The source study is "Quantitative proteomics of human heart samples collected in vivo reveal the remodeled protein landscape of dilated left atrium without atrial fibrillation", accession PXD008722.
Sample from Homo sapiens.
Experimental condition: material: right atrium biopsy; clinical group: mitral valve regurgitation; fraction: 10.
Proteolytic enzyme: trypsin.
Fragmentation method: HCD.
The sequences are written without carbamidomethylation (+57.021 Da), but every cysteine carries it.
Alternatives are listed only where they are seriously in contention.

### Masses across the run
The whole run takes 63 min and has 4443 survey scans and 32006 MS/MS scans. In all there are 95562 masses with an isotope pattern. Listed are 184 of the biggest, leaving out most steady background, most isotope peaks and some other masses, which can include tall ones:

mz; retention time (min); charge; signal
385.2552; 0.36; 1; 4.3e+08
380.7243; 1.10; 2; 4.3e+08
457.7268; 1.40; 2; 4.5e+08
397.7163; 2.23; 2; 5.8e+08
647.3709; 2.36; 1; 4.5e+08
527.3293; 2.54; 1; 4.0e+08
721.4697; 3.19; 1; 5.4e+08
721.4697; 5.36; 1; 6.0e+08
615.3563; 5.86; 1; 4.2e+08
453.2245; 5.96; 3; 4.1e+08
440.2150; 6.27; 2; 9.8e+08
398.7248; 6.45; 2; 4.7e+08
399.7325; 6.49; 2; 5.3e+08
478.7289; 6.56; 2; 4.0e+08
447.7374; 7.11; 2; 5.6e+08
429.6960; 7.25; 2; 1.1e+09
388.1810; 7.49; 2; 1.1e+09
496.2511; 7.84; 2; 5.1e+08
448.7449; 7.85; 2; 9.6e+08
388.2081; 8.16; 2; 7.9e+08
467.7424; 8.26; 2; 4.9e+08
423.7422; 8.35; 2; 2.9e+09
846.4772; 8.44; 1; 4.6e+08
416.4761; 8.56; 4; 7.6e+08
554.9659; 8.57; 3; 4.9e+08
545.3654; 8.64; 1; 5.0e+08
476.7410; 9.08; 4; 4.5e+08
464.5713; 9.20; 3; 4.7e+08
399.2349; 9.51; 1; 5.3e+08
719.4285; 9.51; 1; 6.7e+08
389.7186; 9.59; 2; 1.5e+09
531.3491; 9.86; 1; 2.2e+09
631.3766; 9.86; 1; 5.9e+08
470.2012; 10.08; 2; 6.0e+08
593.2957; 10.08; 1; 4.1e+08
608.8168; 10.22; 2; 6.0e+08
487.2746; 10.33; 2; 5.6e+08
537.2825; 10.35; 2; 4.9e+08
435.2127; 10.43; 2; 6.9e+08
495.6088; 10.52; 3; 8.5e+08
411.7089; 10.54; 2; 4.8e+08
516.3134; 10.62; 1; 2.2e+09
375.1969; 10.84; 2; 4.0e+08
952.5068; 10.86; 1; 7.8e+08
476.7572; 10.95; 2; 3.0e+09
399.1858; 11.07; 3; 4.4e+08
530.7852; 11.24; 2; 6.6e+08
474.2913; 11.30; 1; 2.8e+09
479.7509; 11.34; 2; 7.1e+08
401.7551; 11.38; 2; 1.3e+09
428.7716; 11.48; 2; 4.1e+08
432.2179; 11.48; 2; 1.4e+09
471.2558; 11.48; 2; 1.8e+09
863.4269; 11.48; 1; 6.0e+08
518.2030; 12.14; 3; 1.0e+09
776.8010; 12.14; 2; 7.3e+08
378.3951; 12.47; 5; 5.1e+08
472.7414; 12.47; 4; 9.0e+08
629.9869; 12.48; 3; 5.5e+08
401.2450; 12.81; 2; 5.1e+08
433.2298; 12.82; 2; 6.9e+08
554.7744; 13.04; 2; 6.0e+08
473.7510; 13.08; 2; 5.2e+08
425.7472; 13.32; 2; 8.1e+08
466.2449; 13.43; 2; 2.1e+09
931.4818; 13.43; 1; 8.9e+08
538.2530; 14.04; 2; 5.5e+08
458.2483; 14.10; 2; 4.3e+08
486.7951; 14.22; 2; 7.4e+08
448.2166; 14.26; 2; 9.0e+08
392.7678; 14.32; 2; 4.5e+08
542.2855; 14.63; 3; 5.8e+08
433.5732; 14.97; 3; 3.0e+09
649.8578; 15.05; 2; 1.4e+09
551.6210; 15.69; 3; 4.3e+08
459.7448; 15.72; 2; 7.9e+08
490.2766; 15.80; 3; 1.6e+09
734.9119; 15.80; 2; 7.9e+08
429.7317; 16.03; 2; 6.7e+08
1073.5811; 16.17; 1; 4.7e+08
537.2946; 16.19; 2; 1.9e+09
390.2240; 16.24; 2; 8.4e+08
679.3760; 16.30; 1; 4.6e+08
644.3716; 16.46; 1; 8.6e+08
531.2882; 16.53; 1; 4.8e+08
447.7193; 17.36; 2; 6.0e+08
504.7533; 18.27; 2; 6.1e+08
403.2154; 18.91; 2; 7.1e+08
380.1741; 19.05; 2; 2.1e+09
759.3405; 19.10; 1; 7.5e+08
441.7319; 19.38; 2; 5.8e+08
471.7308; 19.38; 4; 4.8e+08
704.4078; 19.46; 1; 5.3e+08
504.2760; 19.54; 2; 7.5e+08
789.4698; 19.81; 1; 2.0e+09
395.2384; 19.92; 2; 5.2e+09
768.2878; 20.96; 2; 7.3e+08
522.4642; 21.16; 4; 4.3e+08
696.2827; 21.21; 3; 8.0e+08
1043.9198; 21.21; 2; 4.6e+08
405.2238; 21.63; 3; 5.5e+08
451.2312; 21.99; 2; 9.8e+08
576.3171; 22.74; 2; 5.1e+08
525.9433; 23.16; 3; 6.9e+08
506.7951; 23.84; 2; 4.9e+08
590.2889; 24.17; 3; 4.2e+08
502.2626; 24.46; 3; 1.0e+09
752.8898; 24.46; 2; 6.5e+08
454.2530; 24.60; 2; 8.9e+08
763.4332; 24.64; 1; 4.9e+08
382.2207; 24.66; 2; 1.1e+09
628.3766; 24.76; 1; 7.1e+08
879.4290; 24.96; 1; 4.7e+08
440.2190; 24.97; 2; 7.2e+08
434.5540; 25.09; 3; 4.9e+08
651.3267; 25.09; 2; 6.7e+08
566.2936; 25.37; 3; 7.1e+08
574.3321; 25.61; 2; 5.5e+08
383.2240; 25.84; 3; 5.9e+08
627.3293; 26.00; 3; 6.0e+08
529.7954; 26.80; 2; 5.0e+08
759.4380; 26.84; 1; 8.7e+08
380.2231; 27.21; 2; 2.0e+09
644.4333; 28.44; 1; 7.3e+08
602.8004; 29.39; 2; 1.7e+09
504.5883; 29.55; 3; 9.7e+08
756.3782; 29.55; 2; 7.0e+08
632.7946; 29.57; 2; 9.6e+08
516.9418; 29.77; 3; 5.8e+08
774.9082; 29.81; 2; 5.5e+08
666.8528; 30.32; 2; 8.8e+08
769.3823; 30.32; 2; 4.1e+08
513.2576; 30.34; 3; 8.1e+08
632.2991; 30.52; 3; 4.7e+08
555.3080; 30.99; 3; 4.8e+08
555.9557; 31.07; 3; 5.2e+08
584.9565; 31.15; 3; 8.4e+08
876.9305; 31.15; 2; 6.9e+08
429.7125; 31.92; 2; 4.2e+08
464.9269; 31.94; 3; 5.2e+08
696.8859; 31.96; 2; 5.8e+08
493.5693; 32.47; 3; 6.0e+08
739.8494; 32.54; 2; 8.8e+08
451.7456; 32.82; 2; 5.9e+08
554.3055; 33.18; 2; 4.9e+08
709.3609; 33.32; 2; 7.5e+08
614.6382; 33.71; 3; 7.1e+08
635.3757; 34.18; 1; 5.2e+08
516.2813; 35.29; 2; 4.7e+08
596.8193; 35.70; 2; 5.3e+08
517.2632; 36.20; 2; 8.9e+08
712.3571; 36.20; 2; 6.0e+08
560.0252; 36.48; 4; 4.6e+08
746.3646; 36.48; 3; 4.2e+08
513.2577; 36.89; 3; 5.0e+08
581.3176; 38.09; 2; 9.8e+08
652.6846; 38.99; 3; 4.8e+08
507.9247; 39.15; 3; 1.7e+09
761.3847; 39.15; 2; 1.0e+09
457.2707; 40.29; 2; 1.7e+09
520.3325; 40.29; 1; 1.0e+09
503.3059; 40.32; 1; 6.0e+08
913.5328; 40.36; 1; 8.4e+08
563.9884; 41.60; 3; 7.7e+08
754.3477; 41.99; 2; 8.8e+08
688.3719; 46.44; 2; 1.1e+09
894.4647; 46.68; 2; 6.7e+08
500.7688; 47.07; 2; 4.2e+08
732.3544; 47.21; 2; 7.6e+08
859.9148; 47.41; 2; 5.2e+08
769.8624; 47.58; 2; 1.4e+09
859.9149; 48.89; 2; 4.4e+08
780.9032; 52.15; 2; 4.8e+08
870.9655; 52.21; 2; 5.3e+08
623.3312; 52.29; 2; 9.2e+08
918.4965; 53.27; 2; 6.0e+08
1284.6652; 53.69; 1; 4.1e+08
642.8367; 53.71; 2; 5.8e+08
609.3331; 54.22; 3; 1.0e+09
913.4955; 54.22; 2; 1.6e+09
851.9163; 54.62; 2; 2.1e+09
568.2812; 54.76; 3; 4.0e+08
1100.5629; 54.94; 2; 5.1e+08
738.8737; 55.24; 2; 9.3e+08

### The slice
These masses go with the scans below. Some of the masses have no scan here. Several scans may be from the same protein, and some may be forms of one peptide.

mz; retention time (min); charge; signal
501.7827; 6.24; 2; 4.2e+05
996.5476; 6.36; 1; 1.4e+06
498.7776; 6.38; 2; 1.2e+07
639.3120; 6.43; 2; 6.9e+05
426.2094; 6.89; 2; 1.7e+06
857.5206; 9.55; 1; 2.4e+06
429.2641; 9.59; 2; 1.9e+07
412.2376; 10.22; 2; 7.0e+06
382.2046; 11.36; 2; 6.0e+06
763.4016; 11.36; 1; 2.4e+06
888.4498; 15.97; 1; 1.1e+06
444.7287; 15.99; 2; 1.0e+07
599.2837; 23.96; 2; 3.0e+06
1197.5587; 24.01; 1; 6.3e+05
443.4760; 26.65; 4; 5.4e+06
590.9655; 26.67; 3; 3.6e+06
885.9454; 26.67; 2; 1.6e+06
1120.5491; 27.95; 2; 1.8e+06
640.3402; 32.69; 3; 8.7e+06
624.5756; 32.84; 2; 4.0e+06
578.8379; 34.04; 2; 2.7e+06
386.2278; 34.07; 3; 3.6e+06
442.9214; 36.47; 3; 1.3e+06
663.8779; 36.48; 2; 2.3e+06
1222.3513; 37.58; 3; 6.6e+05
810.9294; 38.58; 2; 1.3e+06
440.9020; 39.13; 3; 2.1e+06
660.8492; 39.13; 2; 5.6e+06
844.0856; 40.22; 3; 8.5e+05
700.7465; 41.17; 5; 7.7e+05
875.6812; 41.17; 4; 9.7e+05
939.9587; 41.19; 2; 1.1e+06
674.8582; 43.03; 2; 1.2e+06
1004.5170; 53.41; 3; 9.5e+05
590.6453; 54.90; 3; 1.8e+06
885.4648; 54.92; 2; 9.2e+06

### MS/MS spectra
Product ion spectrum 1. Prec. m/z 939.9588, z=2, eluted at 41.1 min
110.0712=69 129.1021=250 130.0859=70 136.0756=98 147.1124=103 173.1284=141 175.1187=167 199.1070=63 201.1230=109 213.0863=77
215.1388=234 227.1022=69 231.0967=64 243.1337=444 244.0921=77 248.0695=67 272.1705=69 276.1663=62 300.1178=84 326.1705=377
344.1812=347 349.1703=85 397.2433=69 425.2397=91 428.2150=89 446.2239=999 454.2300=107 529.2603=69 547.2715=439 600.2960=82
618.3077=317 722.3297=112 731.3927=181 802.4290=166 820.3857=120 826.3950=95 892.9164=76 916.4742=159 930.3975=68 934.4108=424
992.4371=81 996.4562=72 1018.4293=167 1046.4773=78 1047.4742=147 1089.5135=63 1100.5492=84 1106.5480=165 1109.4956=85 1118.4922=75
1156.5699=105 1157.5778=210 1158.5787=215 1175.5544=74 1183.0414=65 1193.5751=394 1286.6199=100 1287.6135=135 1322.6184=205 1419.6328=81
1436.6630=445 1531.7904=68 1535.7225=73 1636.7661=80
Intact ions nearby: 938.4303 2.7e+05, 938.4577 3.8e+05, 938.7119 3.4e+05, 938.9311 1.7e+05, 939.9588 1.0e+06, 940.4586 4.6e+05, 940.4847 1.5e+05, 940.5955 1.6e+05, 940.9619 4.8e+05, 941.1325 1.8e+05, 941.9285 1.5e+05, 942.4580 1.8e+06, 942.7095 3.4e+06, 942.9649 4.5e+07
Sequences that fit: {"IETVNESW(+3.99)NALATPSDK": 0.90}
Protein: Cytoplasmic aconitate hydratase (ACO1, P21399)
Ions assigned: y1-H2O at 129.1021 | y1-NH3 at 130.0859 | y1 at 147.1124 | internal-TV-CO at 173.1284 | internal-TP at 199.1070 | internal-TV at 201.1230 | internal-ET-H2O at 213.0863 | a2 at 215.1388 | internal-ET at 231.0967 | b2 at 243.1337 | internal-NE at 244.0921 | internal-PSD at 300.1178 | b3-H2O at 326.1705 | b3 at 344.1812 | y3 at 349.1703 | b4-H2O at 425.2397 | y4-H2O at 428.2150 | y4 at 446.2239 | y5-H2O at 529.2603 | y5 at 547.2715 | y6-H2O at 600.2960 | y6 at 618.3077 | y7 at 731.3927 | y8 at 802.4290 | y9 at 916.4742 | y10-NH3 at 1089.5135 | y10 at 1106.5480 | y11 at 1193.5751 | y12 at 1322.6184 | y13-NH3 at 1419.6328 | y13 at 1436.6630 | y14 at 1535.7225 | y15 at 1636.7661

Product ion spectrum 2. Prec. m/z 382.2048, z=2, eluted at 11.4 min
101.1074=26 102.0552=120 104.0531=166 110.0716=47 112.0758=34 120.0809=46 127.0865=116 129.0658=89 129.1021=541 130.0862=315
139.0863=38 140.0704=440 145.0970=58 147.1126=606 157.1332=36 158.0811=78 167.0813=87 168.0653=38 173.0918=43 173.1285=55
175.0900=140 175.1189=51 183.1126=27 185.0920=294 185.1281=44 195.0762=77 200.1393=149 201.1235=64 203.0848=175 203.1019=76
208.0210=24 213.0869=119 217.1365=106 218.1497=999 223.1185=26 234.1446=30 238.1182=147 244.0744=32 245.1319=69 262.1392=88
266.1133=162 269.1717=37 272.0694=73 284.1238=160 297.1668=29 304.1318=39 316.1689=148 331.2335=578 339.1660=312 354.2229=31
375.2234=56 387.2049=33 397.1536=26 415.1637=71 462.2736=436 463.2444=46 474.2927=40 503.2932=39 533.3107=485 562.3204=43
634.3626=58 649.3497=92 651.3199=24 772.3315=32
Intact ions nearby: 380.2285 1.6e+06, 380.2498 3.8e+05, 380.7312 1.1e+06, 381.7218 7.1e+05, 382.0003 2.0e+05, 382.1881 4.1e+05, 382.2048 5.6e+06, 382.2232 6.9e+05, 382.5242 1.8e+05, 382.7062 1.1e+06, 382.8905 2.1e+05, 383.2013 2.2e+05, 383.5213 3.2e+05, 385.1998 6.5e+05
Sequences that fit: {"ETAMIAK": 0.99}
Protein: Striatin (STRN, O43815)
Ions assigned: immonium K at 101.1074 | a1 at 102.0552 | immonium M at 104.0531 | y1-H2O at 129.1021 | y1-NH3 at 130.0862 | internal-TA-CO at 145.0970 | y1 at 147.1126 | internal-IA-CO at 157.1332 | internal-TA at 173.0918 | internal-AM-CO at 175.0900 | internal-IA at 185.1281 | y2-H2O at 200.1393 | y2-NH3 at 201.1235 | internal-AM at 203.0848 | a2 at 203.1019 | b2-H2O at 213.0869 | internal-MI-CO at 217.1365 | y2 at 218.1497 | internal-MI at 245.1319 | b3-H2O at 284.1238 | internal-TAM at 304.1318 | internal-AMI at 316.1689 | y3 at 331.2335 | internal-AMIA at 387.2049 | b4-H2O at 415.1637 | y4 at 462.2736 | y5 at 533.3107 | y6 at 634.3626

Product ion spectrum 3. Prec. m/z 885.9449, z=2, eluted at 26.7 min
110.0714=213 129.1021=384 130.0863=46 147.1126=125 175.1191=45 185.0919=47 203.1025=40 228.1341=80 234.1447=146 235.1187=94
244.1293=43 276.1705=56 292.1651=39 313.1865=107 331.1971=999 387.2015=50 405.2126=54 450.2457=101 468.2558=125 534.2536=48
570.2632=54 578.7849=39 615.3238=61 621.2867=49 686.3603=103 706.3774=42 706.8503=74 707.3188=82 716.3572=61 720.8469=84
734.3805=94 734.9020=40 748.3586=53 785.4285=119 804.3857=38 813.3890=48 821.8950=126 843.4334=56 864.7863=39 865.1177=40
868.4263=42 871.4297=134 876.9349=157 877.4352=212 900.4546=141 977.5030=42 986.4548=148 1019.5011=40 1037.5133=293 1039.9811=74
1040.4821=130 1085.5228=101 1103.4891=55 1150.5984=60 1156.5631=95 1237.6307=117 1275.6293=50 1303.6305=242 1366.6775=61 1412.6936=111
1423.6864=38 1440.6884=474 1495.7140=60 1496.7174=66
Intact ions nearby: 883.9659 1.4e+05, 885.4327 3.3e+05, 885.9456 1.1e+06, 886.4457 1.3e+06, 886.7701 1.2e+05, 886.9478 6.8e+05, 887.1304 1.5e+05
Sequences that fit: {"KFEESIHDVAFHPSK": 0.99}
Protein: Striatin (STRN, O43815)
Ions assigned: immonium H at 110.0714 | y1-H2O at 129.1021 | y1-NH3 at 130.0863 | y1 at 147.1126 | internal-PS at 185.0919 | y2 at 234.1447 | internal-HP at 235.1187 | b2 at 276.1705 | y3-H2O at 313.1865 | y3 at 331.1971 | b3-H2O at 387.2015 | b3 at 405.2126 | y4-H2O at 450.2457 | y4 at 468.2558 | b4 at 534.2536 | b10++ at 578.7849 | y5 at 615.3238 | b5 at 621.2867 | y6 at 686.3603 | b6-H2O at 716.3572 | b12++ at 720.8469 | y13++ at 748.3586 | y7 at 785.4285 | y14-NH3++ at 813.3890 | y14++ at 821.8950 | a7 at 843.4334 | b7 at 871.4297 | p-H2O++ at 876.9349 | p-NH3++ at 877.4352 | y8 at 900.4546 | b8 at 986.4548 | y9-H2O at 1019.5011 | y9 at 1037.5133 | b9 at 1085.5228 | y10 at 1150.5984 | b10 at 1156.5631 | y11 at 1237.6307 | a11 at 1275.6293 | b11 at 1303.6305 | y12 at 1366.6775 | a12 at 1412.6936 | b12 at 1440.6884 | y13 at 1495.7140 | y13 M+1 at 1496.7174

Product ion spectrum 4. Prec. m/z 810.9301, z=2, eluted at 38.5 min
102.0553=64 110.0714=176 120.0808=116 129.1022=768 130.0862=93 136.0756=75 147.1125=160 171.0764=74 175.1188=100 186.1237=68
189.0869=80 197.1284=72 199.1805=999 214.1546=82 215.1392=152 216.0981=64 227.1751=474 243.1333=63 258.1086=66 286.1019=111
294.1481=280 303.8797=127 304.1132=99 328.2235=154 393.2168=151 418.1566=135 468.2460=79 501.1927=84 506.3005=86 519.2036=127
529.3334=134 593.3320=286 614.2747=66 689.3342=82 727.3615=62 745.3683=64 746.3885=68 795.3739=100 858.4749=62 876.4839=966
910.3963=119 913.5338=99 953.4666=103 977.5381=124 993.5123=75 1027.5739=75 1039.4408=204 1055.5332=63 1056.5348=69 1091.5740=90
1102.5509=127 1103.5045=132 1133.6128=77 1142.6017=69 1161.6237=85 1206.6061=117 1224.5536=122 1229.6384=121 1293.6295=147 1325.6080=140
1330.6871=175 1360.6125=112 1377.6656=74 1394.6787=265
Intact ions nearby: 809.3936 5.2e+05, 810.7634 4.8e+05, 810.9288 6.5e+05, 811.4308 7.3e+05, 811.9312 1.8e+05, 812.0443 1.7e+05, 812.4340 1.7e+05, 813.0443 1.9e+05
Sequences that fit: {"LITSDNTPSVSLVM(+15.99)K": 0.99}
Protein: Inactive phospholipase C-like protein 1 (PLCL1, Q15111)
Ions assigned: y1-H2O at 129.1022 | y1-NH3 at 130.0862 | y1 at 147.1125 | internal-TS-H2O at 171.0764 | internal-TS at 189.0869 | internal-IT-H2O at 197.1284 | a2 at 199.1805 | internal-IT at 215.1392 | internal-NT at 216.0981 | b2 at 227.1751 | internal-TSD-H2O at 286.1019 | y2 at 294.1481 | internal-TSD at 304.1132 | b3 at 328.2235 | y3 at 393.2168 | internal-TSDN at 418.1566 | y4 at 506.3005 | y5-CH4SO at 529.3334 | y5 at 593.3320 | y13-NH3++ at 689.3342 | b7-H2O at 727.3615 | b7 at 745.3683 | y8-H2O at 858.4749 | y8 at 876.4839 | y9-CH4SO at 913.5338 | y9 at 977.5381 | y10-CH4SO at 1027.5739 | y10 at 1091.5740 | y11-CH4SO at 1142.6017 | y11 at 1206.6061 | y12-CH4SO at 1229.6384 | y12 at 1293.6295 | y13-CH4SO at 1330.6871 | y13-NH3 at 1377.6656 | y13 at 1394.6787

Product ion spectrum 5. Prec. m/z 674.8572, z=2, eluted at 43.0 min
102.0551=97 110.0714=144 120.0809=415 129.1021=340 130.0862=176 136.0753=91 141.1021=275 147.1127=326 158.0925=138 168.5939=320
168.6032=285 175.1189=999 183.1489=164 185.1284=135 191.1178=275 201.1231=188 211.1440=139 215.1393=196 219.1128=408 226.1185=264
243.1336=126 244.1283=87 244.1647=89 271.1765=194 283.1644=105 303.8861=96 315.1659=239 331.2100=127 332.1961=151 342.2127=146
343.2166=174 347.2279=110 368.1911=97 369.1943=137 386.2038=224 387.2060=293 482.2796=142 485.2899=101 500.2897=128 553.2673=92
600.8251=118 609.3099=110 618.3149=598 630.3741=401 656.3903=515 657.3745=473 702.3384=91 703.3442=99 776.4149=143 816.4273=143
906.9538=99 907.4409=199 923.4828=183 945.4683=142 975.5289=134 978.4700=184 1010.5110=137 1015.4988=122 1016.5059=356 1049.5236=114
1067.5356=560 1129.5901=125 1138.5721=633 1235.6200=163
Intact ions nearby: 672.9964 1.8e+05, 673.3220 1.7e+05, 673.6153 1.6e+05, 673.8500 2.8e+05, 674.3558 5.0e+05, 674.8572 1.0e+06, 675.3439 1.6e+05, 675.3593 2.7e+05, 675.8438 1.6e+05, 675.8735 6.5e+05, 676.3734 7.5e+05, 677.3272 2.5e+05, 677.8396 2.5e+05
Sequences that fit: {"IPAGSFSNLDSLK": 0.99}
Protein: Probable oxidoreductase PXDNL (PXDNL, A1KZ92)
Ions assigned: immonium F at 120.0809 | y1-H2O at 129.1021 | y1-NH3 at 130.0862 | y1 at 147.1127 | a2 at 183.1489 | b2 at 211.1440 | internal-PAG at 226.1185 | internal-SNL at 315.1659 | y3 at 347.2279 | y12-H2O++ at 609.3099 | y12++ at 618.3149 | y7 at 776.4149 | y8 at 923.4828 | y9 at 1010.5110 | y10-H2O at 1049.5236 | y10 at 1067.5356 | y11 at 1138.5721 | y12 at 1235.6200

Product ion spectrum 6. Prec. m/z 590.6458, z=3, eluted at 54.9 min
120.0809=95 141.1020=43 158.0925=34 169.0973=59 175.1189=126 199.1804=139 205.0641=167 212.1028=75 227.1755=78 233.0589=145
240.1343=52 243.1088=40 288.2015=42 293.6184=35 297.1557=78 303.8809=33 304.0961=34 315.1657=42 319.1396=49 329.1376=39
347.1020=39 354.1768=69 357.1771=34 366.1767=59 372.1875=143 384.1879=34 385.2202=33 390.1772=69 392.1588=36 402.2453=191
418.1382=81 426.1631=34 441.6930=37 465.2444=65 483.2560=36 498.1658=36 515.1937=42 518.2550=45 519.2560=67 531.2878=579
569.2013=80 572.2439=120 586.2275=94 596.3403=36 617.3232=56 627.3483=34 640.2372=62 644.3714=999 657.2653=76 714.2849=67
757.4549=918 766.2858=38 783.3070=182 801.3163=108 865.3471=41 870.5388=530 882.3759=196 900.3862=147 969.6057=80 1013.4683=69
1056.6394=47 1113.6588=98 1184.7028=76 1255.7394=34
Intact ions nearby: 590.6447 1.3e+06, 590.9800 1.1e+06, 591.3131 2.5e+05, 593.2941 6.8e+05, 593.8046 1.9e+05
Sequences that fit: no confident match

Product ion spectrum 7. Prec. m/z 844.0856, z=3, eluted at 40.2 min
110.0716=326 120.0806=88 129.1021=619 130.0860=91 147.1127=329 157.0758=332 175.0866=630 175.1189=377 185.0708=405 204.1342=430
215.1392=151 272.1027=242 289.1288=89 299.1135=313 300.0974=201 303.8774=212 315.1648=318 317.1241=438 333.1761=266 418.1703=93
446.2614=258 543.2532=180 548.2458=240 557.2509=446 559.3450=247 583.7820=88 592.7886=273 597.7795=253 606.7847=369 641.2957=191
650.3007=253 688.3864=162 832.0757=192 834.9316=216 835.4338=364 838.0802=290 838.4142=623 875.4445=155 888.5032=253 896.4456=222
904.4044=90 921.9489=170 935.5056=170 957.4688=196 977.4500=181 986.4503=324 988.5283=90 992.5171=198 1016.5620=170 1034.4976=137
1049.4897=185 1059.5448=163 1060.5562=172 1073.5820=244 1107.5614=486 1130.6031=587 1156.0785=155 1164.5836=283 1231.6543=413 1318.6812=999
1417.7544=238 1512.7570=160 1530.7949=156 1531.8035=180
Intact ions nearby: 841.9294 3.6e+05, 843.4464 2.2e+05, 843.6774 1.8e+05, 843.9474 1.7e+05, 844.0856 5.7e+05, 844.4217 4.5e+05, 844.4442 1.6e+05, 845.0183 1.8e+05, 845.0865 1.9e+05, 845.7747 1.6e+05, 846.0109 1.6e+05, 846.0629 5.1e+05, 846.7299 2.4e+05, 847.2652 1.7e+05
Sequences that fit: {"W(+15.99)NTEDKVSHVSTGGGASLELLEGK": 0.90}
Protein: Phosphoglycerate kinase 1 (PGK1, P00558) (or a close relative)
Ions assigned: immonium H at 110.0716 | y1-H2O at 129.1021 | y1-NH3 at 130.0860 | y1 at 147.1127 | a1 at 175.0866 | y2 at 204.1342 | a2 at 289.1288 | b2-H2O at 299.1135 | b2-NH3 at 300.0974 | y3-H2O at 315.1648 | b2 at 317.1241 | y3 at 333.1761 | b3 at 418.1703 | y4 at 446.2614 | b9-H2O++ at 548.2458 | b9++ at 557.2509 | y5 at 559.3450 | b10-H2O++ at 597.7795 | b10++ at 606.7847 | b11-H2O++ at 641.2957 | b11++ at 650.3007 | y6 at 688.3864 | p-H2O+++ at 838.0802 | p-NH3+++ at 838.4142 | y8 at 888.5032 | b19-H2O++ at 977.4500 | b19++ at 986.4503 | y20++ at 992.5171 | y10 at 1016.5620 | y11 at 1073.5820 | y22++ at 1107.5614 | y12 at 1130.6031 | y23-NH3++ at 1156.0785 | y23++ at 1164.5836 | y13 at 1231.6543 | y14 at 1318.6812 | y15 at 1417.7544

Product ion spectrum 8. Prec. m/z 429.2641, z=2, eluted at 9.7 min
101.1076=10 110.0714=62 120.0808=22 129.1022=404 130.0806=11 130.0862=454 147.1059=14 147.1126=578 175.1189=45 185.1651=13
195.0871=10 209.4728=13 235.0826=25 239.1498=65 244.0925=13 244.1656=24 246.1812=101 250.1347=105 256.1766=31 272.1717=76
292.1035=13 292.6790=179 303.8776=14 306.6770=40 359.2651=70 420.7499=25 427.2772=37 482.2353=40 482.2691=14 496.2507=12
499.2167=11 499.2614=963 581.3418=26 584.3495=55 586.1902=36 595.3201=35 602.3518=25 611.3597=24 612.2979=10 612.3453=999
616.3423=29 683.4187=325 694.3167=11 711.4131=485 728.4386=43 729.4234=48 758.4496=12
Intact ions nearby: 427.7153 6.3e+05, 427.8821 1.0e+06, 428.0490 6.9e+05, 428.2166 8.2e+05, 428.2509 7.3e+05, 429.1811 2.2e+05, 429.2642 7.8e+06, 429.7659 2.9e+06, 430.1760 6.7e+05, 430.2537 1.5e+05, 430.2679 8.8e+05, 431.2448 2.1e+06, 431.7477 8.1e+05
Sequences that fit: {"VRQDLVK": 0.99}
Protein: Pyruvate dehydrogenase protein X component, mitochondrial (PDHX, O00330)
Ions assigned: immonium K at 101.1076 | y1-H2O at 129.1022 | y1-NH3 at 130.0862 | y1 at 147.1126 | b2-NH3 at 239.1498 | internal-QD at 244.0925 | y2 at 246.1812 | b4++ at 250.1347 | b2 at 256.1766 | b5++ at 306.6770 | y3 at 359.2651 | p-NH3++ at 420.7499 | b4-NH3 at 482.2353 | b4 at 499.2614 | a5 at 584.3495 | b5-NH3 at 595.3201 | y5 at 602.3518 | b5 at 612.3453 | a6 at 683.4187 | b6 at 711.4131 | y6 at 758.4496

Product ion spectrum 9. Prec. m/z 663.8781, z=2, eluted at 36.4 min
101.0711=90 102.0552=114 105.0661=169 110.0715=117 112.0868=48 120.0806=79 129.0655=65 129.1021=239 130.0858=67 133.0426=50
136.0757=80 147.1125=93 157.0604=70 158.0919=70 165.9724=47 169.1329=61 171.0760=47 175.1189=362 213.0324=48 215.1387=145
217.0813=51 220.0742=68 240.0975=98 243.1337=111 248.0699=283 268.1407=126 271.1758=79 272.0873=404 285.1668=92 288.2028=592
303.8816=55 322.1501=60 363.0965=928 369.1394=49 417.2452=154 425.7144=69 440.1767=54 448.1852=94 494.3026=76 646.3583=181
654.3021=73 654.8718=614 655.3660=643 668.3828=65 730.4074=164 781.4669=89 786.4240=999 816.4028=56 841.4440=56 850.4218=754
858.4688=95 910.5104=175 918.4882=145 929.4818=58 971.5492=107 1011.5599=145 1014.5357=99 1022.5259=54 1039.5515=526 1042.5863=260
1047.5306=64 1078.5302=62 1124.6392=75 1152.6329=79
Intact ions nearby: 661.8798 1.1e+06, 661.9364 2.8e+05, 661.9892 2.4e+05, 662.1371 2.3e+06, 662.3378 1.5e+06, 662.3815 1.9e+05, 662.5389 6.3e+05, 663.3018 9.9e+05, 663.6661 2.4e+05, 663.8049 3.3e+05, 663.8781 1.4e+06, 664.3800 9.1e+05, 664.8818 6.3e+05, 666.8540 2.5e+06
Sequences that fit: {"QRALQALEELR": 0.99}
Protein: Plectin (PLEC, Q15149)
Ions assigned: a1 at 101.0711 | immonium E at 102.0552 | immonium R-NH3 at 112.0868 | y1-NH3 at 158.0919 | y1 at 175.1189 | internal-LE-CO at 215.1387 | internal-LE at 243.1337 | b2-NH3 at 268.1407 | y2-NH3 at 271.1758 | b2 at 285.1668 | y2 at 288.2028 | y3 at 417.2452 | p-H2O++ at 654.8718 | p-NH3++ at 655.3660 | b6 at 668.3828 | y6 at 730.4074 | b7 at 781.4669 | y7-NH3 at 841.4440 | y7 at 858.4688 | b8 at 910.5104 | y8 at 971.5492 | a9 at 1011.5599 | b9-NH3 at 1022.5259 | b9 at 1039.5515 | y9 at 1042.5863 | a10 at 1124.6392 | b10 at 1152.6329

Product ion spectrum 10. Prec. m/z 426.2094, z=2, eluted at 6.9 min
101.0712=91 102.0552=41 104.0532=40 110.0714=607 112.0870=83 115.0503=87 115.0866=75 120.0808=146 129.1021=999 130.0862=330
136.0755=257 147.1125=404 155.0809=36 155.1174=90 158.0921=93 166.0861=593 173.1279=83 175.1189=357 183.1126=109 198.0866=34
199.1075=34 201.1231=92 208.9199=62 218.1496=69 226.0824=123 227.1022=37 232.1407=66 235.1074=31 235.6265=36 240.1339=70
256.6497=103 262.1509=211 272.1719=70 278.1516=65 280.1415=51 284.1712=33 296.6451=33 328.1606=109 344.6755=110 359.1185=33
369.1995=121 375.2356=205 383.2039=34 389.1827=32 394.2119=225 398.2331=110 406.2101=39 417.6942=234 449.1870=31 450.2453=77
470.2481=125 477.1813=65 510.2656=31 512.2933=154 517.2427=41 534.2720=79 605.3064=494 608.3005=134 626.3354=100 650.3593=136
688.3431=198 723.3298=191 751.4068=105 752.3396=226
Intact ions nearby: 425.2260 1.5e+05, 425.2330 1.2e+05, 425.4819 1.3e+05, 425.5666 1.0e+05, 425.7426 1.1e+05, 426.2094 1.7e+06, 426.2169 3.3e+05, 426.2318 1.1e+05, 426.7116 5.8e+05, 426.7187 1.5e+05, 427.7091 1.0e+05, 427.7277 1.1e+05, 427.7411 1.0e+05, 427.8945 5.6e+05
Sequences that fit: {"VM(+15.99)AQQMK": 0.99}
Protein: Inactive phospholipase C-like protein 1 (PLCL1, Q15111)
Ions assigned: immonium Q at 101.0712 | immonium M at 104.0532 | y1-H2O at 129.1021 | y1-NH3 at 130.0862 | y1 at 147.1125 | b2-CH4SO at 183.1126 | y2 at 278.1516 | internal-AQQ at 328.1606 | y3-NH3 at 389.1827 | p-CH4SO++ at 394.2119 | y3 at 406.2101 | p-NH3++ at 417.6942 | b5-CH4SO at 510.2656 | y4-NH3 at 517.2427 | y4 at 534.2720 | y5 at 605.3064 | y6-CH4SO at 688.3431 | y6 at 752.3396

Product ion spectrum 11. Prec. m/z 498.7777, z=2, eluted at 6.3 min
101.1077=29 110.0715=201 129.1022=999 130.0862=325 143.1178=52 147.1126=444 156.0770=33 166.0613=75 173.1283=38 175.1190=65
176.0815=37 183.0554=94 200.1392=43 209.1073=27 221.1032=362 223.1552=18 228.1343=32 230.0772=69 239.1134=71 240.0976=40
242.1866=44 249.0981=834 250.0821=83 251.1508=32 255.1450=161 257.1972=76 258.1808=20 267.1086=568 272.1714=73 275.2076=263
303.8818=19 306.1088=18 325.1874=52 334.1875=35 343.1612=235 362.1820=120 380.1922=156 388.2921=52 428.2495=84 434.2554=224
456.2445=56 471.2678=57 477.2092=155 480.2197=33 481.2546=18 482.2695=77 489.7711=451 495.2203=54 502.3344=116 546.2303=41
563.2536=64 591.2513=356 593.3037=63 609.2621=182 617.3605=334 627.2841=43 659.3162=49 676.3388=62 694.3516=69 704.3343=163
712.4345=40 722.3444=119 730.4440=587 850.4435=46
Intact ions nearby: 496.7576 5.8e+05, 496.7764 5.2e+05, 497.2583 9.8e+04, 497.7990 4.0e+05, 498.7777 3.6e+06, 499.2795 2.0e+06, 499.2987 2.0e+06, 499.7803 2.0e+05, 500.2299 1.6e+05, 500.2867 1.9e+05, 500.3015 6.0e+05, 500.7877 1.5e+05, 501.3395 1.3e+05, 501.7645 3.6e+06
Sequences that fit: {"EHIDNIKK": 0.99}
Protein: Caveolae-associated protein 4 (CAVIN4, Q5BKX8)
Ions assigned: immonium K at 101.1077 | immonium H at 110.0715 | y1-H2O at 129.1022 | y1-NH3 at 130.0862 | y1 at 147.1126 | internal-NI-CO at 200.1392 | internal-HI-CO at 223.1552 | internal-NI at 228.1343 | internal-DN at 230.0772 | a2 at 239.1134 | internal-IK at 242.1866 | b2-H2O at 249.0981 | internal-HI at 251.1508 | y2-H2O at 257.1972 | y2-NH3 at 258.1808 | b2 at 267.1086 | y2 at 275.2076 | internal-IDN at 343.1612 | b3-H2O at 362.1820 | b3 at 380.1922 | y3 at 388.2921 | y7++ at 434.2554 | internal-IDNI at 456.2445 | b4-H2O at 477.2092 | internal-HIDN at 480.2197 | p-H2O++ at 489.7711 | b4 at 495.2203 | y4 at 502.3344 | b5-H2O at 591.2513 | b5 at 609.2621 | y5 at 617.3605 | a6 at 694.3516 | b6-H2O at 704.3343 | y6-H2O at 712.4345 | b6 at 722.3444 | y6 at 730.4440 | b7 at 850.4435

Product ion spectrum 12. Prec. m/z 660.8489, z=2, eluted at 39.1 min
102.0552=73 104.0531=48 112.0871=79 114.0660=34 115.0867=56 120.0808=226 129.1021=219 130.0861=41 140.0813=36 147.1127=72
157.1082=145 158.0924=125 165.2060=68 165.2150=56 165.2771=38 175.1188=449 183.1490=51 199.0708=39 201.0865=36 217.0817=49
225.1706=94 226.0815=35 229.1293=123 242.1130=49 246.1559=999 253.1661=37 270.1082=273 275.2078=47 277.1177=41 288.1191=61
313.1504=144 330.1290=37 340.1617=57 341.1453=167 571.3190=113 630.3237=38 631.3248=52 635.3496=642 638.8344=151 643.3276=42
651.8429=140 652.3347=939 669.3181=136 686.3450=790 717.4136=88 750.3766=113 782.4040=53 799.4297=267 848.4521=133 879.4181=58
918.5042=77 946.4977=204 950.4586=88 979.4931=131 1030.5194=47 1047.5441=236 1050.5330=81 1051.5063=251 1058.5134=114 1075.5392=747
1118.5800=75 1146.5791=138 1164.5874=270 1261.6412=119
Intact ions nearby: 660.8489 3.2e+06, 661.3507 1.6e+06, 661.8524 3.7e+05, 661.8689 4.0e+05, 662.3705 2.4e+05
Sequences that fit: {"RLTAEDLFEAR": 0.99}
Protein: Plectin (PLEC, Q15149)
Ions assigned: immonium E at 102.0552 | immonium R-NH3 at 112.0871 | immonium F at 120.0808 | y1-H2O at 157.1082 | y1-NH3 at 158.0924 | y1 at 175.1188 | internal-AE at 201.0865 | y2-NH3 at 229.1293 | y2 at 246.1559 | b2-NH3 at 253.1661 | internal-FE at 277.1177 | b5 at 571.3190 | y5 at 635.3496 | p-H2O++ at 651.8429 | p-NH3++ at 652.3347 | b6-NH3 at 669.3181 | b6 at 686.3450 | y6 at 750.3766 | b7-NH3 at 782.4040 | b7 at 799.4297 | y7 at 879.4181 | a8 at 918.5042 | b8 at 946.4977 | y8 at 950.4586 | a9 at 1047.5441 | y9 at 1051.5063 | b9-NH3 at 1058.5134 | b9 at 1075.5392 | a10 at 1118.5800 | b10 at 1146.5791 | y10 at 1164.5874

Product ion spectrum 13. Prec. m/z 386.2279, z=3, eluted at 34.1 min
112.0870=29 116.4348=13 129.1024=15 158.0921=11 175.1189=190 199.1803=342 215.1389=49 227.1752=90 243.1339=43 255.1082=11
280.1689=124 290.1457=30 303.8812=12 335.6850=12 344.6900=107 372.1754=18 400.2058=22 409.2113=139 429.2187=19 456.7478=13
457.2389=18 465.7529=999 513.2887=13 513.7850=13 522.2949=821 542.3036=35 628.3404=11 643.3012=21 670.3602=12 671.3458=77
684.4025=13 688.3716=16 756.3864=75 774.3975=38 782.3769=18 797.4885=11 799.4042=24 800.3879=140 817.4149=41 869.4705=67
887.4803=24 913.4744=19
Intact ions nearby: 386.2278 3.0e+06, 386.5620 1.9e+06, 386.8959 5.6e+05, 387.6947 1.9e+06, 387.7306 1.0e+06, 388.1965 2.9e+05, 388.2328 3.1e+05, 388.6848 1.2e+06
Sequences that fit: {"ILIEELRDR": 0.99}
Protein: N-acetyl-D-glucosamine kinase (NAGK, Q9UJ70)
Ions assigned: immonium R-NH3 at 112.0870 | y1-NH3 at 158.0921 | y1 at 175.1189 | a2 at 199.1803 | internal-IE-CO at 215.1389 | b2 at 227.1752 | internal-IE at 243.1339 | y4++ at 280.1689 | y2 at 290.1457 | y5-H2O++ at 335.6850 | y5++ at 344.6900 | internal-IEE at 372.1754 | y6-H2O++ at 400.2058 | y6++ at 409.2113 | y3-NH3 at 429.2187 | y7-H2O++ at 456.7478 | y7-NH3++ at 457.2389 | y7++ at 465.7529 | y8-H2O++ at 513.2887 | y8-NH3++ at 513.7850 | y8++ at 522.2949 | y4-NH3 at 542.3036 | y5-H2O at 670.3602 | y5-NH3 at 671.3458 | y5 at 688.3716 | y6-H2O at 799.4042 | y6-NH3 at 800.3879 | y6 at 817.4149 | y7-NH3 at 913.4744

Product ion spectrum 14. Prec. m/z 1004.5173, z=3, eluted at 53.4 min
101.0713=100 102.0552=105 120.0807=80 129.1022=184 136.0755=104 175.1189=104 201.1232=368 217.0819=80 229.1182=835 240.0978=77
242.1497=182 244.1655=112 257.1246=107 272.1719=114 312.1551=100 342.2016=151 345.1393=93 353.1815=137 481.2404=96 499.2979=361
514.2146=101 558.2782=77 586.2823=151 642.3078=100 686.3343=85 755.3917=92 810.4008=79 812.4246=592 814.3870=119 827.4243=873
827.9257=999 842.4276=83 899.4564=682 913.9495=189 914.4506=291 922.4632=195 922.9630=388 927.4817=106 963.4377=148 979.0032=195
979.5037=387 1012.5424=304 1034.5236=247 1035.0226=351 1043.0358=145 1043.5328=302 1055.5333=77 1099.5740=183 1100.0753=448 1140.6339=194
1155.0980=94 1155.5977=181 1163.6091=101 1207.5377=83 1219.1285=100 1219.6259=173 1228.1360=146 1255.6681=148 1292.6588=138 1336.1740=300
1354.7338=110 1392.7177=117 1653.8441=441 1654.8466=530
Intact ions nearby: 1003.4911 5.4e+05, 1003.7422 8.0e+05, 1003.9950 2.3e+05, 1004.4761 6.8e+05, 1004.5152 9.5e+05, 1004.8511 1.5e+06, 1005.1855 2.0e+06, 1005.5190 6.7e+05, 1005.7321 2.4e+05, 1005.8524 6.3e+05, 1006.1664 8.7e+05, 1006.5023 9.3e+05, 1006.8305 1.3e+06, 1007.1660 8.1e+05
Sequences that fit: {"VELSEQQLQLW(+3.99)PSDVDKLSPTDNLPR": 0.90}
Protein: 2',3'-cyclic-nucleotide 3'-phosphodiesterase (CNP, P09543)
Ions assigned: immonium Q at 101.0713 | immonium E at 102.0552 | y1 at 175.1189 | a2 at 201.1232 | internal-SE at 217.0819 | b2 at 229.1182 | internal-QL at 242.1497 | internal-QQ at 257.1246 | y2 at 272.1719 | b3 at 342.2016 | internal-SEQ at 345.1393 | y4 at 499.2979 | internal-PSDVD at 514.2146 | b5 at 558.2782 | internal-PSDVDK at 642.3078 | b6 at 686.3343 | y7 at 812.4246 | b7 at 814.3870 | y15++ at 827.4243 | y15++ M+1 at 827.9257 | y8 at 899.4564 | y16-NH3++ at 913.9495 | y16-NH3++ M+1 at 914.4506 | y16++ at 922.4632 | y16++ M+1 at 922.9630 | b8 at 927.4817 | y17++ at 979.0032 | y17++ M+1 at 979.5037 | y9 at 1012.5424 | y18-NH3++ at 1034.5236 | y18-NH3++ M+1 at 1035.0226 | y18++ at 1043.0358 | y18++ M+1 at 1043.5328 | b9 at 1055.5333 | y19++ at 1099.5740 | y19++ M+1 at 1100.0753 | y10 at 1140.6339 | y20-NH3++ at 1155.0980 | y20-NH3++ M+1 at 1155.5977 | y20++ at 1163.6091 | y21-NH3++ at 1219.1285 | y21-NH3++ M+1 at 1219.6259 | y11 at 1255.6681 | y12 at 1354.7338 | y15 at 1653.8441 | y15 M+1 at 1654.8466

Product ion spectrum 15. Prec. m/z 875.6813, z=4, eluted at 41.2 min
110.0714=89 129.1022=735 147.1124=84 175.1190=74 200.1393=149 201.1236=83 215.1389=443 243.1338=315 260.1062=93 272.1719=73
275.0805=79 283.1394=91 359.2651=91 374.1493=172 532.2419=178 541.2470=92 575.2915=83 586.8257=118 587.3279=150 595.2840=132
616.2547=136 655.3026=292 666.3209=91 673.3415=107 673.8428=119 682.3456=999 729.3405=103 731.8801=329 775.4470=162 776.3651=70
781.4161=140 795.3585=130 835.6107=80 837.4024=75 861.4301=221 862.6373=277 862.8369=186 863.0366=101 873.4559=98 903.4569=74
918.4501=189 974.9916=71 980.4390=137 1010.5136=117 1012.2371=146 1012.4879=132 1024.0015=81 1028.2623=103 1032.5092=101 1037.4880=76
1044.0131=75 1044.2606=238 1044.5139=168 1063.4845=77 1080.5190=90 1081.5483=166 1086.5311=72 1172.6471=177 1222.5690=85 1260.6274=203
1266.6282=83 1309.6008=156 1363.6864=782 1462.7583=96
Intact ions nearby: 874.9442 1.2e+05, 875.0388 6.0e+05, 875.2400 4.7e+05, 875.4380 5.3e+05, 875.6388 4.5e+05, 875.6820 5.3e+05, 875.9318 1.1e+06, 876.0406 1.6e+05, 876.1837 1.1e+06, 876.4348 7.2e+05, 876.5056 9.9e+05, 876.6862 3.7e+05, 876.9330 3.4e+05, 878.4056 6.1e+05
Sequences that fit: {"IEPSSSHVAEGQTLDLNCVVPGQAHAQVTW(+3.99)HK": 0.85}
Protein: Basement membrane-specific heparan sulfate proteoglycan core protein (HSPG2, P98160)
Ions assigned: immonium H at 110.0714 | y1-H2O at 129.1022 | y1 at 147.1124 | internal-VT at 201.1236 | a2 at 215.1389 | b2 at 243.1338 | internal-CV at 260.1062 | internal-NC at 275.0805 | internal-PGQ at 283.1394 | internal-NCV at 374.1493 | y4 at 575.2915 | internal-PSSSHV at 595.2840 | y12-H2O++ at 673.3415 | y12-H2O++ M+1 at 673.8428 | y12++ at 682.3456 | y13++ at 731.8801 | b15++ at 776.3651 | y14++ at 781.4161 | b8 at 837.4024 | y15++ at 861.4301 | y7 at 873.4559 | y16++ at 918.4501 | y17++ at 974.9916 | y8 at 1010.5136 | y18-NH3++ at 1024.0015 | y18++ at 1032.5092 | b10 at 1037.4880 | y9 at 1081.5483 | y30+++ at 1086.5311 | b12 at 1222.5690 | y11 at 1266.6282 | y12 at 1363.6864 | y13 at 1462.7583

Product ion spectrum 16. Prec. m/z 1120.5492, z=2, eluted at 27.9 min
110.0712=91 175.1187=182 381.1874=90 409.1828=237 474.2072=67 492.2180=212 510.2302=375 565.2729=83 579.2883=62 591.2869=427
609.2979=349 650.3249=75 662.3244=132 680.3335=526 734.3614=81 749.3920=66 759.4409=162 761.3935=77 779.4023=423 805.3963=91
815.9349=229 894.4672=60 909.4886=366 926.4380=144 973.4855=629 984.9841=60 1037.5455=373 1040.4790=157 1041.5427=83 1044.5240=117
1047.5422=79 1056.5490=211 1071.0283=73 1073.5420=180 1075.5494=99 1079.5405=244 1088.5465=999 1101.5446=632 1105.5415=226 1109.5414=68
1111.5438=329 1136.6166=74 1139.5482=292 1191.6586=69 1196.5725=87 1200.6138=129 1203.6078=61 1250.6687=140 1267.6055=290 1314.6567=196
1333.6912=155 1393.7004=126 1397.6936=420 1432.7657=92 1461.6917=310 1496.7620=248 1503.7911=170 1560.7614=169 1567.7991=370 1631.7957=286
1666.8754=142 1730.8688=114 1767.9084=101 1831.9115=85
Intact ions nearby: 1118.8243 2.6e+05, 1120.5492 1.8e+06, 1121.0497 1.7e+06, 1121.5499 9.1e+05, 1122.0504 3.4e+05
Sequences that fit: {"S(+79.97)NFSLAILNVGAPAAGM(+15.99)NAAVR": 0.80, "SNFS(+79.97)LAILNVGAPAAGM(+15.99)NAAVR": 0.05}
The site of the modification is ambiguous.
Protein: ATP-dependent 6-phosphofructokinase, liver type (PFKL, P17858)
Ions assigned for the leading candidate: y1 at 175.1187 | y7 at 734.3614 | y8 at 805.3963 | y10-CH4SO at 909.4886 | b8 at 926.4380 | y10 at 973.4855 | y12-CH4SO at 1037.5455 | b9 at 1040.4790 | y11 at 1044.5240 | p-CH4SO++ at 1088.5465 | y12 at 1101.5446 | p-H2O++ at 1111.5438 | y13-CH4SO at 1136.6166 | b10 at 1139.5482 | b11 at 1196.5725 | y13 at 1200.6138 | b12 at 1267.6055 | y14 at 1314.6567

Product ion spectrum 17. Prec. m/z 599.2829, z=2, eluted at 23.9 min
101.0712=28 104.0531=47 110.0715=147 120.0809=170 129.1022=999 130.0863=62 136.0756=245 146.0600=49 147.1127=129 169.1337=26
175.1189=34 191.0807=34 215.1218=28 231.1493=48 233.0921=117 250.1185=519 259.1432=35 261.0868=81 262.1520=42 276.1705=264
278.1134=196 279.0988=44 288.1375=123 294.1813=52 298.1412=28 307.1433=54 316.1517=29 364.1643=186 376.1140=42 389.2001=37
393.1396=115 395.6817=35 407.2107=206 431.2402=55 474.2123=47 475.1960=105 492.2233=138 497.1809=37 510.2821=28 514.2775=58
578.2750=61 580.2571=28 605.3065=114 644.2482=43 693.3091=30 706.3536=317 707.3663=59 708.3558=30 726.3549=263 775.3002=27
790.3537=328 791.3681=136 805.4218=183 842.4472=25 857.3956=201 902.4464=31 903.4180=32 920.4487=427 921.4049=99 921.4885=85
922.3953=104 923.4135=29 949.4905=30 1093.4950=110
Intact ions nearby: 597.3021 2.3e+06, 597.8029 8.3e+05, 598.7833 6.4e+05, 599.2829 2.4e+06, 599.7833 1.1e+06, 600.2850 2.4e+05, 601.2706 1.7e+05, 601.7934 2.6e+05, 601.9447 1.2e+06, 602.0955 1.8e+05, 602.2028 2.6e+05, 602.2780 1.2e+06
Sequences that fit: {"NYDVTIQGCK": 0.99}
Protein: Alpha-protein kinase 3 (ALPK3, Q96L96)
Ions assigned: immonium Q at 101.0712 | y1-H2O at 129.1022 | y1-NH3 at 130.0863 | immonium Y at 136.0756 | y1 at 147.1127 | a2 at 250.1185 | b2-NH3 at 261.0868 | b2 at 278.1134 | internal-DVT-H2O at 298.1412 | y2 at 307.1433 | internal-DVT at 316.1517 | y3 at 364.1643 | b3-NH3 at 376.1140 | b3 at 393.1396 | y4-H2O at 474.2123 | y4-NH3 at 475.1960 | y4 at 492.2233 | y5 at 605.3065 | y7 at 805.4218 | y8-H2O at 902.4464 | y8-NH3 at 903.4180 | y8 at 920.4487

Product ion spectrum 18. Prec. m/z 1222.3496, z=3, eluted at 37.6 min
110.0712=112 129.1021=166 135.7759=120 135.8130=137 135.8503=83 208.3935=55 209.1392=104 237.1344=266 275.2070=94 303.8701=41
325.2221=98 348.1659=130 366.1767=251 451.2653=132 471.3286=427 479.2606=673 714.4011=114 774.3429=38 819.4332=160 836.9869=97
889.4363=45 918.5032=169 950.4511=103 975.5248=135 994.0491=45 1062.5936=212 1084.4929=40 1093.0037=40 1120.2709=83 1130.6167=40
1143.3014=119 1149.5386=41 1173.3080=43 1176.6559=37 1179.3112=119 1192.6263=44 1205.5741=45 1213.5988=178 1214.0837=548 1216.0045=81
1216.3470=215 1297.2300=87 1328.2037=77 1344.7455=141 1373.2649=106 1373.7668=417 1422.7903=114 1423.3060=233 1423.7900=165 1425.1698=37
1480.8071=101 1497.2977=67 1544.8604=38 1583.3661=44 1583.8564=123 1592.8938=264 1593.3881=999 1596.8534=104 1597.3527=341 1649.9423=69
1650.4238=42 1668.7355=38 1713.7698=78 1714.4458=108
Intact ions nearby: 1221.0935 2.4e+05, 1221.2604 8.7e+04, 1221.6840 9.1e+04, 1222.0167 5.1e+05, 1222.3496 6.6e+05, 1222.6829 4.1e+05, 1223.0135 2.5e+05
Sequences that fit: {"HVEIPKDVGPPPPVSKPSEPRPSPEPQISIPVKK isolated at M+2": 0.85, "HVEIPKDVGPPPPVSKPSEPRPSPEPQ(+0.98)ISIPVKK isolated at M+1": 0.05}
Deamidation and a 13C precursor both add about 1 Da.
Protein: Pyruvate dehydrogenase protein X component, mitochondrial (PDHX, O00330)
Ions assigned for the leading candidate: immonium H at 110.0712 | y1-H2O at 129.1021 | a2 at 209.1392 | b2 at 237.1344 | y2 at 275.2070 | internal-PVK at 325.2221 | b3-H2O at 348.1659 | b3 at 366.1767 | a4 at 451.2653 | y4 at 471.3286 | b4 at 479.2606 | b7 at 819.4332 | y15++ at 836.9869 | b8 at 918.5032 | b9 at 975.5248 | p-NH3+++ at 1216.0045 | p-NH3+++ M+1 at 1216.3470 | y25++ at 1344.7455 | y26++ at 1373.2649 | y26++ M+1 at 1373.7668 | y27++ at 1422.7903 | y30++ at 1592.8938 | y30++ M+1 at 1593.3881 | b30++ at 1596.8534 | b30++ M+1 at 1597.3527

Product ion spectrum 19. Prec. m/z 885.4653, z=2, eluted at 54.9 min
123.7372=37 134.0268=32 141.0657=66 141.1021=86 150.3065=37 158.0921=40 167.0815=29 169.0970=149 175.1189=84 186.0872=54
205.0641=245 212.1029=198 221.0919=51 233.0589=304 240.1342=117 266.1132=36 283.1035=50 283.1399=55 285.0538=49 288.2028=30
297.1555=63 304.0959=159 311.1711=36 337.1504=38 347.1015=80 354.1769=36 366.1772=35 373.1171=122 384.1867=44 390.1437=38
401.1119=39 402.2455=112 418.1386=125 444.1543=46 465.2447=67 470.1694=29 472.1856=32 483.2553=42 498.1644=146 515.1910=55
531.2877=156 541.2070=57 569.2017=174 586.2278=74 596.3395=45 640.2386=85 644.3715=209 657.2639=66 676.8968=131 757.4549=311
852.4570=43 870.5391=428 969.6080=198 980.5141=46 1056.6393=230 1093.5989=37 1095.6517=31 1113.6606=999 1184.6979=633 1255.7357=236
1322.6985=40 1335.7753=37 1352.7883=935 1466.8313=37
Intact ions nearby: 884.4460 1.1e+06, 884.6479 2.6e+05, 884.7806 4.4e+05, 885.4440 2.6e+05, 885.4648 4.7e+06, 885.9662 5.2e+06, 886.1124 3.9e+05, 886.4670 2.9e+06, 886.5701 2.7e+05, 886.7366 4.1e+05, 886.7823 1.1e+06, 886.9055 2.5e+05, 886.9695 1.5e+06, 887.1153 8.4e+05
Sequences that fit: unidentified

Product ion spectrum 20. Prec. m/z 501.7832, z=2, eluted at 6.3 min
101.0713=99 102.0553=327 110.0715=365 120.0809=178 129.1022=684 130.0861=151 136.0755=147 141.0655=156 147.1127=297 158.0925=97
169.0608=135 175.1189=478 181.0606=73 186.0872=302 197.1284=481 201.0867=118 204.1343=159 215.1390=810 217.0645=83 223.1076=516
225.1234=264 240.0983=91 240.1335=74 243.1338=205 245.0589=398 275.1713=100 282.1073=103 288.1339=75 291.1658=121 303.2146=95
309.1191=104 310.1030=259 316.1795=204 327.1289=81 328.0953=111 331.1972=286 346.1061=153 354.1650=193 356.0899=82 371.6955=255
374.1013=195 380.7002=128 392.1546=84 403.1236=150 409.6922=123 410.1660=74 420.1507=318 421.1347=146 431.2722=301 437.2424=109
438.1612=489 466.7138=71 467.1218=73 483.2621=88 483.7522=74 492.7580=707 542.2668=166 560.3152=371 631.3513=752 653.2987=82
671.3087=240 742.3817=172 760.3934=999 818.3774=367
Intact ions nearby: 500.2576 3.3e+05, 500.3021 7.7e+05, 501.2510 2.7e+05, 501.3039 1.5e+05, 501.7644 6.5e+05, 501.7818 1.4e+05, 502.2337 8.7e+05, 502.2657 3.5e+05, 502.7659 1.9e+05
Sequences that fit: {"KSISNAAPSK": 0.50, "LLDTEQRK": 0.15}
More than one sequence is compatible with the scan.
Protein: Caveolae-associated protein 4 (CAVIN4, Q5BKX8), if the peptide is right
Ions assigned for the leading candidate: y1-H2O at 129.1022 | y1-NH3 at 130.0861 | y1 at 147.1127 | y3 at 331.1972

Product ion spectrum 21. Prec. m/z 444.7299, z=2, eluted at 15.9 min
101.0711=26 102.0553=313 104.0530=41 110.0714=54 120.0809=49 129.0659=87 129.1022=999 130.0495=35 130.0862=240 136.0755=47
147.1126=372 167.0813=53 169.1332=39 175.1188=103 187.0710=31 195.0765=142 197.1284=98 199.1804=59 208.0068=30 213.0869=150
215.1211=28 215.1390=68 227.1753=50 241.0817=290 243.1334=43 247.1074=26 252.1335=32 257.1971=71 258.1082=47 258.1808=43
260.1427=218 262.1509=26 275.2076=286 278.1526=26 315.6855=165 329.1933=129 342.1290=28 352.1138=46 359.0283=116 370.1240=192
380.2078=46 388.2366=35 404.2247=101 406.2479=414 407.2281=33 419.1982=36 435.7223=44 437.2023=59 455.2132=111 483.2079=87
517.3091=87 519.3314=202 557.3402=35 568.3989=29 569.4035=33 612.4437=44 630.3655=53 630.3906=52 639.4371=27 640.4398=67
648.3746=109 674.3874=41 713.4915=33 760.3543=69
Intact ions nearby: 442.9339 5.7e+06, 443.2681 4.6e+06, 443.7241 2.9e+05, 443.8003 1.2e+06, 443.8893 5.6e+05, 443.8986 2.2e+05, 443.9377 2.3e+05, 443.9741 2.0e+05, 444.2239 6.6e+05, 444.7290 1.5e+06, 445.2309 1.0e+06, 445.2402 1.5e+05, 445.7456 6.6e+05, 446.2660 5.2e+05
Sequences that fit: {"(-17.03)-QEEIMKK": 0.99}
Protein: Caveolae-associated protein 4 (CAVIN4, Q5BKX8)
Ions assigned: immonium Q at 101.0711 | immonium E at 102.0553 | immonium M at 104.0530 | y1-H2O at 129.1022 | y1-NH3 at 130.0862 | y1 at 147.1126 | a2 at 213.0869 | internal-EI-CO at 215.1390 | b2 at 241.0817 | internal-EI at 243.1334 | y2-H2O at 257.1971 | y2-NH3 at 258.1808 | internal-MK at 260.1427 | y2 at 275.2076 | y5-H2O++ at 315.6855 | a3 at 342.1290 | b3-H2O at 352.1138 | b3 at 370.1240 | y6-H2O++ at 380.2078 | y3-H2O at 388.2366 | y3 at 406.2479 | p-H2O++ at 435.7223 | a4 at 455.2132 | b4 at 483.2079 | y4 at 519.3314 | y5-H2O at 630.3655 | y5 at 648.3746

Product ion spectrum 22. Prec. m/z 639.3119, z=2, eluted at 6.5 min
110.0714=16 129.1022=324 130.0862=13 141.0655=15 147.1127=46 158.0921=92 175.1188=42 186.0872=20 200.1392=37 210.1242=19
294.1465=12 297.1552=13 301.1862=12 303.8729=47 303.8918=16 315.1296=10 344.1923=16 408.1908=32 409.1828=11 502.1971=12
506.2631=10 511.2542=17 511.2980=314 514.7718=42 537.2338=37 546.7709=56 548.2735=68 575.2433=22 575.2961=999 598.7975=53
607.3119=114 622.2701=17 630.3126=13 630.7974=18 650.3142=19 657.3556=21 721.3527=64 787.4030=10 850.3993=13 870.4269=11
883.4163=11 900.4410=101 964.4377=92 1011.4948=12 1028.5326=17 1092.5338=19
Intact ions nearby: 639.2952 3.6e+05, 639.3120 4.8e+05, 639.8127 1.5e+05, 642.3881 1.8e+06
Sequences that fit: {"NAKNEAIENM(+15.99)K": 0.99}
Protein: Inactive phospholipase C-like protein 1 (PLCL1, Q15111)
Ions assigned: y1-H2O at 129.1022 | y1-NH3 at 130.0862 | y1 at 147.1127 | a2 at 158.0921 | b2 at 186.0872 | y2 at 294.1465 | b3-NH3 at 297.1552 | y3-CH4SO at 344.1923 | y3 at 408.1908 | y9-CH4SO++ at 514.7718 | y4 at 537.2338 | y9++ at 546.7709 | p-CH4SO++ at 607.3119 | p-NH3++ at 630.7974 | y5 at 650.3142 | y6-CH4SO at 657.3556 | y6 at 721.3527 | y7 at 850.3993 | b8 at 870.4269 | y8-CH4SO at 900.4410 | y8 at 964.4377 | y9-CH4SO at 1028.5326 | y9 at 1092.5338

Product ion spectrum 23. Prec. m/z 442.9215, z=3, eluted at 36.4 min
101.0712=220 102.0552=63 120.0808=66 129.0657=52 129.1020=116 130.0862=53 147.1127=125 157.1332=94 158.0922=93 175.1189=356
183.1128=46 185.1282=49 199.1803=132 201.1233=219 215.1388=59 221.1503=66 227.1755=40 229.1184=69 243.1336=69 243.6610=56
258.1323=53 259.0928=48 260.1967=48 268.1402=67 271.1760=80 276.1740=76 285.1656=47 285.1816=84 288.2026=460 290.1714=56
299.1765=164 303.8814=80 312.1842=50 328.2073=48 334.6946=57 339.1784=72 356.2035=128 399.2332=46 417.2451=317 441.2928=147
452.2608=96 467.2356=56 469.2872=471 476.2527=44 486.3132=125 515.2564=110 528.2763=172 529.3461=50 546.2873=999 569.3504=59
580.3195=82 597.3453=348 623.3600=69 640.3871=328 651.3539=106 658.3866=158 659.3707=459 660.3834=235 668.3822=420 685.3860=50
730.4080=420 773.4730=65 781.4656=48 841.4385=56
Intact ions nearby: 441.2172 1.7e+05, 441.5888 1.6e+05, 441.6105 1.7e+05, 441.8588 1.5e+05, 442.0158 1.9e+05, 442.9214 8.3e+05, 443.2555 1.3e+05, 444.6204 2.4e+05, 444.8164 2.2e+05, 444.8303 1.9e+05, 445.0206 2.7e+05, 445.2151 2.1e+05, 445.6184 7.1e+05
The same neutral mass as scan 9, in a different charge state and at about the same time. Recurring here: scan 9's b2, b6, b7, y1, y2, y3 and y6.
Sequences that fit: {"QRALQALEELR": 0.99}
Protein: Plectin (PLEC, Q15149)
Ions assigned: a1 at 101.0712 | immonium E at 102.0552 | internal-AL-CO at 157.1332 | y1-NH3 at 158.0922 | y1 at 175.1189 | internal-AL at 185.1282 | internal-LE-CO at 215.1388 | internal-LE at 243.1336 | internal-EE at 259.0928 | b2-NH3 at 268.1402 | y2-NH3 at 271.1760 | b2 at 285.1656 | y2 at 288.2026 | b5-H2O++ at 290.1714 | b5++ at 299.1765 | a3 at 328.2073 | b6++ at 334.6946 | b3-NH3 at 339.1784 | b3 at 356.2035 | y3-H2O at 399.2332 | y3 at 417.2451 | a4 at 441.2928 | b4-NH3 at 452.2608 | b4 at 469.2872 | y4-H2O at 528.2763 | y4 at 546.2873 | a5 at 569.3504 | b5-NH3 at 580.3195 | b5 at 597.3453 | a6 at 640.3871 | b6-NH3 at 651.3539 | y5 at 659.3707 | b6 at 668.3822 | y6 at 730.4080 | b7 at 781.4656 | y7-NH3 at 841.4385

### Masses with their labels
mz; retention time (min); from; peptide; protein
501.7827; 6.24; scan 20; KSISNAAPSK (uncertain); CAVIN4, if the peptide is right
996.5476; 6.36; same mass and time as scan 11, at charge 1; EHIDNIKK; CAVIN4
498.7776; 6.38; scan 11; EHIDNIKK; CAVIN4
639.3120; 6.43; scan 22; NAKNEAIENM(+15.99)K; PLCL1
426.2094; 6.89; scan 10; VM(+15.99)AQQMK; PLCL1
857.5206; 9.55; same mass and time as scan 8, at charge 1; VRQDLVK; PDHX
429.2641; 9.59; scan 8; VRQDLVK; PDHX
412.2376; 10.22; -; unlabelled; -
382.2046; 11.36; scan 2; ETAMIAK; STRN
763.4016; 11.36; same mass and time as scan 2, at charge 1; ETAMIAK; STRN
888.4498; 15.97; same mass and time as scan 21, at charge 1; (-17.03)-QEEIMKK; CAVIN4
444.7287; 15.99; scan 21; (-17.03)-QEEIMKK; CAVIN4
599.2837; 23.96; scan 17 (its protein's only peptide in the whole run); NYDVTIQGCK; ALPK3 (rests on one peptide)
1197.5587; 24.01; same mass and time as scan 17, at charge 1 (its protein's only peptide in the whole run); NYDVTIQGCK; ALPK3 (rests on one peptide)
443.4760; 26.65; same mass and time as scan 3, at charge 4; KFEESIHDVAFHPSK; STRN
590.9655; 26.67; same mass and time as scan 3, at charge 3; KFEESIHDVAFHPSK; STRN
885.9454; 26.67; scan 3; KFEESIHDVAFHPSK; STRN
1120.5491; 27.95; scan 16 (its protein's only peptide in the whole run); S(+79.97)NFSLAILNVGAPAAGM(+15.99)NAAVR (site uncertain); PFKL (rests on one peptide)
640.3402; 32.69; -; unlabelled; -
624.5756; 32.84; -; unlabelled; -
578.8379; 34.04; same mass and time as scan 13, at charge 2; ILIEELRDR; NAGK
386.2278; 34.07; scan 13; ILIEELRDR; NAGK
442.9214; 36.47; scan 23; QRALQALEELR; PLEC
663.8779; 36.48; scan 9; QRALQALEELR; PLEC
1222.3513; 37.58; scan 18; HVEIPKDVGPPPPVSKPSEPRPSPEPQISIPVKK isolated at M+2; PDHX
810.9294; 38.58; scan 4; LITSDNTPSVSLVM(+15.99)K; PLCL1
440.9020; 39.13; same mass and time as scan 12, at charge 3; RLTAEDLFEAR; PLEC
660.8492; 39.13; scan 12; RLTAEDLFEAR; PLEC
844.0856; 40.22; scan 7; W(+15.99)NTEDKVSHVSTGGGASLELLEGK; PGK1 (or a close relative)
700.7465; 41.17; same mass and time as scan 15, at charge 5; IEPSSSHVAEGQTLDLNCVVPGQAHAQVTW(+3.99)HK; HSPG2
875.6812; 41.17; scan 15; IEPSSSHVAEGQTLDLNCVVPGQAHAQVTW(+3.99)HK; HSPG2
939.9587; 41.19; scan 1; IETVNESW(+3.99)NALATPSDK; ACO1
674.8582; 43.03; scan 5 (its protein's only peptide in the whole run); IPAGSFSNLDSLK; PXDNL (rests on one peptide)
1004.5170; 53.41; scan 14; VELSEQQLQLW(+3.99)PSDVDKLSPTDNLPR; CNP
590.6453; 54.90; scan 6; unlabelled; -
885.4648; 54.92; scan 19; unlabelled; -

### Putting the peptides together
- Scans 2 and 3: 2 peptides of Striatin (STRN, O43815). These scans cover residues 215-221 and 750-764 of its 780 residues.
- Scans 4, 10 and 22: 3 peptides of Inactive phospholipase C-like protein 1 (PLCL1, Q15111). These scans cover residues 502-508, 934-948 and 1043-1053 of its 1095 residues.
- Scans 8 and 18: 2 peptides of Pyruvate dehydrogenase protein X component, mitochondrial (PDHX, O00330). These scans cover residues 140-173 and 315-321 of its 501 residues.
- Scans 9, 12 and 23: 2 peptides of Plectin (PLEC, Q15149). These scans cover residues 1669-1679 and 3783-3793 of its 4684 residues.
- Scans 11 and 21: 2 peptides of Caveolae-associated protein 4 (CAVIN4, Q5BKX8). These scans cover residues 121-127 and 193-200 of its 364 residues. Scan 20 may belong here too.